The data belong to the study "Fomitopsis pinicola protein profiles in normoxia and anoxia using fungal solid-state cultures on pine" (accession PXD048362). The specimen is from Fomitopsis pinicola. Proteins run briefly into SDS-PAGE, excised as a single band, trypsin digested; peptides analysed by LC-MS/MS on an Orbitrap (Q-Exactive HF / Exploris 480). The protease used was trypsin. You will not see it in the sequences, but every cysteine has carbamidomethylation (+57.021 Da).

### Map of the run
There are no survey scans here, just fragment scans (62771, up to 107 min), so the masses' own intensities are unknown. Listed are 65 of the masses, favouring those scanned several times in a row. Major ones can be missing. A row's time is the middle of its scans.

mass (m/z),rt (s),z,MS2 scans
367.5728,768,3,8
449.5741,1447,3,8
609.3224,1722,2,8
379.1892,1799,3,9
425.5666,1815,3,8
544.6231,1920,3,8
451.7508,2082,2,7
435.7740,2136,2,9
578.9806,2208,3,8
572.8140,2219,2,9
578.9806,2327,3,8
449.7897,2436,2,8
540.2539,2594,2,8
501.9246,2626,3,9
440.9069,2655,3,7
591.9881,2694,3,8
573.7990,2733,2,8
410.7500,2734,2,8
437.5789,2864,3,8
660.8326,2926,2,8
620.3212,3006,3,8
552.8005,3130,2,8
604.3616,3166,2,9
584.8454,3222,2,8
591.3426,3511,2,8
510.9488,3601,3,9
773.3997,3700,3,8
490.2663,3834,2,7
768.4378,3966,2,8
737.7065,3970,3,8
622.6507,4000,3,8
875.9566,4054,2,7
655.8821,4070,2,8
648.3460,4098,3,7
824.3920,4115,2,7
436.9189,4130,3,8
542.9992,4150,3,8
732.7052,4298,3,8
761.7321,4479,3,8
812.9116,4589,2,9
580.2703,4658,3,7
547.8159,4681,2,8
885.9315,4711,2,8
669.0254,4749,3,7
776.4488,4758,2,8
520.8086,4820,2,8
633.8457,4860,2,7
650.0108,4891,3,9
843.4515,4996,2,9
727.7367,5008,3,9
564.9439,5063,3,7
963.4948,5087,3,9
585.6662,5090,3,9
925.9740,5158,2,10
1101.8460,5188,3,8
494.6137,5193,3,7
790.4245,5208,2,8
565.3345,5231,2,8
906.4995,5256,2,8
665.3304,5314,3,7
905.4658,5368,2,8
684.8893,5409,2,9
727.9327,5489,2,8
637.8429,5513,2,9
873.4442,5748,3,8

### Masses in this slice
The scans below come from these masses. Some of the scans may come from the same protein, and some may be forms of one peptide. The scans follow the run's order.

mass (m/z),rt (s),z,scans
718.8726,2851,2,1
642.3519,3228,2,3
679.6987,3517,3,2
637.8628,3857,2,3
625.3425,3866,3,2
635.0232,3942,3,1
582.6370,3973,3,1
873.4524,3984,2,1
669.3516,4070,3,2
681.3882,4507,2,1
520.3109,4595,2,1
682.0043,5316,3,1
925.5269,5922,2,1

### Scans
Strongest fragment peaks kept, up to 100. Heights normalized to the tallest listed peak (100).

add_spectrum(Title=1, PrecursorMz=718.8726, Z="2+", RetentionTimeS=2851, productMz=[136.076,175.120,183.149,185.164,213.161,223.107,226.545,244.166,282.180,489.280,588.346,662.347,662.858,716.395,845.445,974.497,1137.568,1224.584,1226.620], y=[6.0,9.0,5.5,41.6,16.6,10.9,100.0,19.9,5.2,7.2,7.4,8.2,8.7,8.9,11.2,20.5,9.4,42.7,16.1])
Peptide matches:
  IVSYEEQVNSLR, 99%
Source protein: COP9 signalosome complex subunit 4 (FOMPIDRAFT_98500, S8EFJ1, Fomitopsis schrenkii)
Fragment ions:
- imm Y, 136.076
- y1, 175.120
- a2, 185.164
- b2, 213.161
- b3-H2O, 282.180
- y4, 489.280
- y5, 588.346
- y6, 716.395
- y7, 845.445
- y8, 974.497
- y9, 1137.568
- y10, 1224.584

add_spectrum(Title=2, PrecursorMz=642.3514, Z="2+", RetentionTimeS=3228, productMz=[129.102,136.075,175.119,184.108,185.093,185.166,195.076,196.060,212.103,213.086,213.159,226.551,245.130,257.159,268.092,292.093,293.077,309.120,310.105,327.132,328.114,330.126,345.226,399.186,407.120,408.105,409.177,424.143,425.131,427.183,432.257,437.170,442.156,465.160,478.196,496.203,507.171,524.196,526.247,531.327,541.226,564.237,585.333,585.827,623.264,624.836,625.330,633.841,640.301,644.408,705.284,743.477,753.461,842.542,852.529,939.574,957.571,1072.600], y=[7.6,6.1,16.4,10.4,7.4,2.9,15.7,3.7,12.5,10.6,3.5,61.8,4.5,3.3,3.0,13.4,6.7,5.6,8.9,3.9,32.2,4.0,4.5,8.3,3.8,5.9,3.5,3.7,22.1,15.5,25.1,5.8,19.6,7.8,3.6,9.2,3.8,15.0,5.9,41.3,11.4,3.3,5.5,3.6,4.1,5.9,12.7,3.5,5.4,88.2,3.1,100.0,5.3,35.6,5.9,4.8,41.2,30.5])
Peptide matches:
  NPDDVVIVSAVR, 99%
Source protein: Thiolase (FOMPIDRAFT_1029944, S8E9B6, Fomitopsis schrenkii)
Fragment ions:
- y1, 175.119
- a2, 184.108
- int. PD-CO, 185.093
- int. VI-CO, 185.166
- b2-NH3, 195.076
- b2, 212.103
- int. PD, 213.086
- int. VI, 213.159
- y2-NH3, 257.159
- b3-H2O, 309.120
- b3-NH3, 310.105
- b3, 327.132
- int. PDD, 328.114
- y3, 345.226
- b4-H2O, 424.143
- b4-NH3, 425.131
- int. PDDV, 427.183
- y4, 432.257
- b4, 442.156
- b5-NH3, 524.196
- int. PDDVV, 526.247
- y5, 531.327
- b5, 541.226
- y11++, 585.333
- b6-NH3, 623.264
- precursor-NH3++, 633.841
- b6, 640.301
- y6, 644.408
- y7, 743.477
- y8, 842.542
- y9-H2O, 939.574
- y9, 957.571
- y10, 1072.600

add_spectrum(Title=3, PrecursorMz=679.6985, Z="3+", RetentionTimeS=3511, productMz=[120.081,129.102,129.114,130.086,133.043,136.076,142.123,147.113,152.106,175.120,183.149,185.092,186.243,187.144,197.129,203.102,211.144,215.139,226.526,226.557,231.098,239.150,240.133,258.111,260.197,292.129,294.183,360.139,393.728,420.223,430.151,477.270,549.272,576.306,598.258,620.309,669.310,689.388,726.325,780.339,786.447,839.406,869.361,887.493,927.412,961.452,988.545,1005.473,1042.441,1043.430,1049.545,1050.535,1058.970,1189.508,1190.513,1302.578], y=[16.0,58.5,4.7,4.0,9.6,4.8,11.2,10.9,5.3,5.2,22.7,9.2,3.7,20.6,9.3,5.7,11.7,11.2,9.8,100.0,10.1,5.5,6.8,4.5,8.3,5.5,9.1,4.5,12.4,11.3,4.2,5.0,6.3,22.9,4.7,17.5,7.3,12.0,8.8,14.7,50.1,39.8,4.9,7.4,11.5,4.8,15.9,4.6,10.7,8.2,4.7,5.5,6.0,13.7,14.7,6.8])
Peptide matches:
  M(+15.99)AELHAGIPISTPISTINR, 90%
Source protein: Thiolase (FOMPIDRAFT_1029944, S8E9B6, Fomitopsis schrenkii)
Fragment ions:
- imm R, 129.114
- y1, 175.120
- b5, 598.258
- b6, 669.310
- b7, 726.325
- b8, 839.406
- y9, 988.545
- b10, 1049.545

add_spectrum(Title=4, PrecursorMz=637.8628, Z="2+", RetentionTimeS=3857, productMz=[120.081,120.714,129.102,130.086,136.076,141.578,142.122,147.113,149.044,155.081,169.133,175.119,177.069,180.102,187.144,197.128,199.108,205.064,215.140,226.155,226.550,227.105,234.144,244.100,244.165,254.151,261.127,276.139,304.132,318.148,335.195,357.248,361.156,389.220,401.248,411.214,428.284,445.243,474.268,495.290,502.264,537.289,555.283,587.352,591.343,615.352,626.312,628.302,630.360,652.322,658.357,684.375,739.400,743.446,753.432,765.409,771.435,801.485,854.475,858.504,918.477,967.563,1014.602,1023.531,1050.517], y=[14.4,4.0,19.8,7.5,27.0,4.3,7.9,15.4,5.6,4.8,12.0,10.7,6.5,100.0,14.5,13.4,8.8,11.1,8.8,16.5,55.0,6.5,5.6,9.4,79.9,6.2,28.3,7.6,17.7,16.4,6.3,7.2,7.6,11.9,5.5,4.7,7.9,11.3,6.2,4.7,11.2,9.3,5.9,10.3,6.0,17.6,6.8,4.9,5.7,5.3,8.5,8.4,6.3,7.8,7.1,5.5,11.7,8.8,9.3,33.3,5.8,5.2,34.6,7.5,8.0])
Peptide matches:
  IM(+15.99)GVGPLYAIPK, 99%
Source protein: Thiolase (FOMPIDRAFT_1029944, S8E9B6, Fomitopsis schrenkii)
Fragment ions:
- y1-H2O, 129.102
- y1-NH3, 130.086
- imm Y, 136.076
- y1, 147.113
- b2-CH4SO, 197.128
- y2-H2O, 226.155
- y2, 244.165
- b3-CH4SO, 254.151
- b2, 261.127
- int. M(+15.99)GV, 304.132
- b3, 318.148
- y3, 357.248
- int. M(+15.99)GVG, 361.156
- y7++, 401.248
- y4, 428.284
- int. PLYA, 445.243
- y5, 591.343
- b7, 684.375
- y7, 801.485
- b9-CH4SO, 854.475
- y8, 858.504
- b9, 918.477
- b10-CH4SO, 967.563
- y10, 1014.602
Probable co-eluting peptide: LTPEQASYHFLAGYTSK (3+, m/z 638.32): b2 215.140, y2 234.144, y3 335.195, y6 626.312, y7 739.400, y9 1023.531

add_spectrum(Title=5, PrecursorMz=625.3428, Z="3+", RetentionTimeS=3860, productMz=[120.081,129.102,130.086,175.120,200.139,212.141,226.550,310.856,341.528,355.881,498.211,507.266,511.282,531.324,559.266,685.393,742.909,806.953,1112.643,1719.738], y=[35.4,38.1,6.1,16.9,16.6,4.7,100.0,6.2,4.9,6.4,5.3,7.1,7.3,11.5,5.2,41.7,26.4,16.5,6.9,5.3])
Peptide matches:
  GGFKDTRPEELLSGVLR, 65%
  GGFKDTRPEEILSGVLR, 25%
Source protein: Thiolase (FOMPIDRAFT_1029944, S8E9B6, Fomitopsis schrenkii)
Fragment ions (top candidate):
- imm F, 120.081
- y1, 175.120
- y5, 531.324
- b10++, 559.266
- y12++, 685.393
- y13++, 742.909
- y14++, 806.953
- y10, 1112.643

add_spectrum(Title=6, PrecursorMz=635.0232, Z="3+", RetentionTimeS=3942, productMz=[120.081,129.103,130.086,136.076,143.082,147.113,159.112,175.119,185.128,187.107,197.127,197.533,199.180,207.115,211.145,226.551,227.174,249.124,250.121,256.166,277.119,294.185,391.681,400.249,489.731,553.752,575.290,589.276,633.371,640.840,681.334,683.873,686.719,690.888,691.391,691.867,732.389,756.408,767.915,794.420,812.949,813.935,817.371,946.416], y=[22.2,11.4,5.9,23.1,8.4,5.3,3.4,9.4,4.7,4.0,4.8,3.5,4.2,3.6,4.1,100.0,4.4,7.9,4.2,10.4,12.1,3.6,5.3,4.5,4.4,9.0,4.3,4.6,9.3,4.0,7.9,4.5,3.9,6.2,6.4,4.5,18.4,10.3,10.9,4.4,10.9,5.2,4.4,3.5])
Peptide matches:
  AALLAPSTQDKEALLSFK, 90%
Source protein: COP9 signalosome complex subunit 4 (FOMPIDRAFT_98500, S8EFJ1, Fomitopsis schrenkii)
Fragment ions:
- imm F, 120.081
- y1-H2O, 129.103
- y1-NH3, 130.086
- b2, 143.082
- y1, 147.113
- b3, 256.166
- y2, 294.185
- y12++, 683.873
- y13++, 732.389
- y14++, 767.915

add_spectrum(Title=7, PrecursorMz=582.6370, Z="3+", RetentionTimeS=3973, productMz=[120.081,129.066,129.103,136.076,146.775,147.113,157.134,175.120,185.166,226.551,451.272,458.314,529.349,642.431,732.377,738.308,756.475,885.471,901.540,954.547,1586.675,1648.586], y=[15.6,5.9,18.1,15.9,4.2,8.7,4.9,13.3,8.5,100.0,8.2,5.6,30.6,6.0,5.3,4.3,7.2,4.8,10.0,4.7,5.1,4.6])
Peptide matches:
  QCSSGLAATNNIAGLIR, 90%
Source protein: Thiolase (FOMPIDRAFT_1029944, S8E9B6, Fomitopsis schrenkii)
Fragment ions:
- y1, 175.120
- y4, 458.314
- y5, 529.349
- y6, 642.431
- y7, 756.475
- y9-NH3, 954.547

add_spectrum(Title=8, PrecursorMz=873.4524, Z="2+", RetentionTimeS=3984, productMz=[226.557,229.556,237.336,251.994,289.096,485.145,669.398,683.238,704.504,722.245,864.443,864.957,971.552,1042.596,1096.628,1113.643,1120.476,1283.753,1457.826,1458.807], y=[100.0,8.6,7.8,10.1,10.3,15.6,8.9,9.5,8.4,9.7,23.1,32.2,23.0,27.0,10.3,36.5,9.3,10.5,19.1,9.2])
Peptide matches:
  QCSSGLAATNNIAGLIR, 90%
Source protein: Thiolase (FOMPIDRAFT_1029944, S8E9B6, Fomitopsis schrenkii)
Fragment ions:
- b2, 289.096
- precursor-H2O++, 864.443
- y9, 971.552
- y10, 1042.596
- y11-NH3, 1096.628
- y11, 1113.643
- y13, 1283.753
- y15, 1457.826

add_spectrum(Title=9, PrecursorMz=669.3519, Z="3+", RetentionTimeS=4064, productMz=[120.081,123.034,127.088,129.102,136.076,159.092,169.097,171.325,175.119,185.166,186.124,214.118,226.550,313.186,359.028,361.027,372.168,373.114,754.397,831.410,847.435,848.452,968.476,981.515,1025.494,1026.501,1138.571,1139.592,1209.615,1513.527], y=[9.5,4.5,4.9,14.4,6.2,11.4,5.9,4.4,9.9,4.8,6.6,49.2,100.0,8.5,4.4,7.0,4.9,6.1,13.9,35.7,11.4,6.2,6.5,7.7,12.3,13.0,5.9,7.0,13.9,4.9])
Peptide matches:
  VNVWGGAIALGHPLGCTGAR, 90%
Source protein: Thiolase (FOMPIDRAFT_1029944, S8E9B6, Fomitopsis schrenkii)
Fragment ions:
- imm W, 159.092
- y1, 175.119
- a2, 186.124
- b2, 214.118
- b3, 313.186
- int. WGGA, 372.168
- y16++, 754.397
- y8, 831.410
- y17++, 847.435
- y9, 968.476
- y10, 1025.494
- y10 M+1, 1026.501
- y11, 1138.571
- y12, 1209.615

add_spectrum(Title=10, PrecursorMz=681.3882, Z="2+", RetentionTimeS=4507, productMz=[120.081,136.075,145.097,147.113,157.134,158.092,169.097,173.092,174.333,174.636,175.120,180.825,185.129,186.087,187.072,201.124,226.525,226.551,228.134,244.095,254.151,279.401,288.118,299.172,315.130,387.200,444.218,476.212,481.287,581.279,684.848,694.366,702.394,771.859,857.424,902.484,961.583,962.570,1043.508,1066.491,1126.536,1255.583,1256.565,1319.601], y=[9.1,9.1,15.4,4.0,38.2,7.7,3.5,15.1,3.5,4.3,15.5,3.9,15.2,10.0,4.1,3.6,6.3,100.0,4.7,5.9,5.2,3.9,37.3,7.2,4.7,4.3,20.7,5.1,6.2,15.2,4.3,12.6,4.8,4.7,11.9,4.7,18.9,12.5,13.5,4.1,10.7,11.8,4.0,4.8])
Peptide matches:
  TADLPTYNILLK, 40%
Source protein: COP9 signalosome complex subunit 4 (FOMPIDRAFT_98500, S8EFJ1, Fomitopsis schrenkii), if the peptide is right
Fragment ions:
- imm Y, 136.075
- a2, 145.097
- y1, 147.113
- b2, 173.092
- b3, 288.118
- int. PTYN, 476.212
- y8++, 481.287
- y8, 961.583
Probable co-eluting peptide: ALNADQLEM(+15.99)WYLHGPDR (3+, m/z 682.32): y1 175.120, b2 185.129, b3 299.172, y3 387.200, y4 444.218, y5 581.279, y6 694.366, y7 857.424, y8 1043.508

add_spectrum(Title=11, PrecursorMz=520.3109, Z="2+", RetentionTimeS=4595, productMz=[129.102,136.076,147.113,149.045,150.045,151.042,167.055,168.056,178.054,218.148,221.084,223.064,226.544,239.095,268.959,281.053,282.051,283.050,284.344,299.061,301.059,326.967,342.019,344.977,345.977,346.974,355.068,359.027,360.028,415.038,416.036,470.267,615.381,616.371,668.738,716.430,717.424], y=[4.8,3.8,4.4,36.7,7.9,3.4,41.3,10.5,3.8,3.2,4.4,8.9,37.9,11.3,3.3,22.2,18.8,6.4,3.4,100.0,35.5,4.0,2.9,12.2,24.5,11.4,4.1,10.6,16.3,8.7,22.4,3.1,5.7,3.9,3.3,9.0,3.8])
Peptide matches:
  (-17.03)-QIVTGLNIAK, 90%
Source protein: Thiolase (FOMPIDRAFT_1029944, S8E9B6, Fomitopsis schrenkii)
Fragment ions:
- y1-H2O, 129.102
- y1, 147.113
- y2, 218.148
- y6, 615.381
- y7, 716.430

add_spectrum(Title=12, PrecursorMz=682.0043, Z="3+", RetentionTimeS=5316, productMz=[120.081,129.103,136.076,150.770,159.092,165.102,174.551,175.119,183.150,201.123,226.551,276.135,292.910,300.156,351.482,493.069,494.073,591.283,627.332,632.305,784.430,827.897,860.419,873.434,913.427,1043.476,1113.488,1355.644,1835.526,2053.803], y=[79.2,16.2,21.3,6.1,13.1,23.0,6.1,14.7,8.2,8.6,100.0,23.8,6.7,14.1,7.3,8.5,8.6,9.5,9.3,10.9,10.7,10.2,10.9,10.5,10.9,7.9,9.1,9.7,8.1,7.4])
Peptide matches:
  FQLADILEAEHGWSEAAR isolated at M+1, 90%
Source protein: COP9 signalosome complex subunit 4 (FOMPIDRAFT_98500, S8EFJ1, Fomitopsis schrenkii)
Fragment ions:
- imm F, 120.081
- imm W, 159.092
- y1, 175.119
- b2, 276.135
- int. LAD, 300.156
- b7-NH3, 784.430
- y15++, 827.897
- y8, 913.427
- y12, 1355.644

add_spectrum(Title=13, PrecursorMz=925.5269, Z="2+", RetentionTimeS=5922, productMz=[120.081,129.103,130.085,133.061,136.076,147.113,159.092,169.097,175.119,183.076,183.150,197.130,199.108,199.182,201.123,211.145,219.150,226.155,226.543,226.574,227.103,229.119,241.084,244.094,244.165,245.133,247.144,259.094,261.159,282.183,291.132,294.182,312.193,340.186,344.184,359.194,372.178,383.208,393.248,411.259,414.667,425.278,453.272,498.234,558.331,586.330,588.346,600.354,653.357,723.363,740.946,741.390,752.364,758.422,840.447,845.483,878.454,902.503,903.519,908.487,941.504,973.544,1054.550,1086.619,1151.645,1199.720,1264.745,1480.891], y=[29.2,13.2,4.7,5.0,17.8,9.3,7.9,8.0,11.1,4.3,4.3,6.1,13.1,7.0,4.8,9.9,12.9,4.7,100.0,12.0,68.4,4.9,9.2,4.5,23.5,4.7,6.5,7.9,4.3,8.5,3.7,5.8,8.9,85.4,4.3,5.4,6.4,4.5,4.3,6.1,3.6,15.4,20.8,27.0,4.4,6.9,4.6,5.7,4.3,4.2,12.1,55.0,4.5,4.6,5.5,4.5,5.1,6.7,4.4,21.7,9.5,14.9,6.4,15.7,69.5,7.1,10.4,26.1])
Peptide matches:
  FVPEILPLTVPWVDPK, 99%
Source protein: Thiolase (FOMPIDRAFT_1029944, S8E9B6, Fomitopsis schrenkii)
Fragment ions:
- imm F, 120.081
- y1-H2O, 129.103
- y1-NH3, 130.085
- y1, 147.113
- imm W, 159.092
- a2, 219.150
- y2-H2O, 226.155
- y2, 244.165
- b2, 247.144
- int. PLT-H2O, 294.182
- int. PLT, 312.193
- int. PEI, 340.186
- y3, 359.194
- int. VPW, 383.208
- int. PLTV, 411.259
- int. LPLT, 425.278
- int. PEIL, 453.272
- int. PWVD, 498.234
- a5, 558.331
- b5, 586.330
- y6, 741.390
- y7, 840.447
- y8, 941.504
- y10, 1151.645
- y11, 1264.745

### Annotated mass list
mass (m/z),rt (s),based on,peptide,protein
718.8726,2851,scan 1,IVSYEEQVNSLR,COP9 signalosome complex subunit 4 (S8EFJ1)
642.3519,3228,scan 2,NPDDVVIVSAVR,Thiolase (S8E9B6)
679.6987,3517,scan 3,M(+15.99)AELHAGIPISTPISTINR,Thiolase (S8E9B6)
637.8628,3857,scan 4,IM(+15.99)GVGPLYAIPK,Thiolase (S8E9B6)
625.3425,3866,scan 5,GGFKDTRPEELLSGVLR (I or L uncertain),Thiolase (S8E9B6)
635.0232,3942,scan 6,AALLAPSTQDKEALLSFK,COP9 signalosome complex subunit 4 (S8EFJ1)
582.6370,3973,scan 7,QCSSGLAATNNIAGLIR,Thiolase (S8E9B6)
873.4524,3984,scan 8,QCSSGLAATNNIAGLIR,Thiolase (S8E9B6)
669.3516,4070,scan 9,VNVWGGAIALGHPLGCTGAR,Thiolase (S8E9B6)
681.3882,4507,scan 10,TADLPTYNILLK (only a guess),"COP9 signalosome complex subunit 4 (S8EFJ1), if the peptide is right"
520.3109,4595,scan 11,(-17.03)-QIVTGLNIAK,Thiolase (S8E9B6)
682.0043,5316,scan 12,FQLADILEAEHGWSEAAR isolated at M+1,COP9 signalosome complex subunit 4 (S8EFJ1)
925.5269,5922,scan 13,FVPEILPLTVPWVDPK,Thiolase (S8E9B6)

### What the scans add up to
- Scans 1, 6 and 12: 3 peptides of COP9 signalosome complex subunit 4 (FOMPIDRAFT_98500, S8EFJ1, Fomitopsis schrenkii). These scans cover residues 96-125 and 169-186 of its 449 residues. Scan 10 may belong here too.
- Scans 2, 3, 4, 5, 7, 8, 9, 11 and 13: 8 peptides of Thiolase (FOMPIDRAFT_1029944, S8E9B6, Fomitopsis schrenkii). These scans cover residues 21-32, 41-57, 90-125, 208-223, 306-317 and 356-385 of its 412 residues.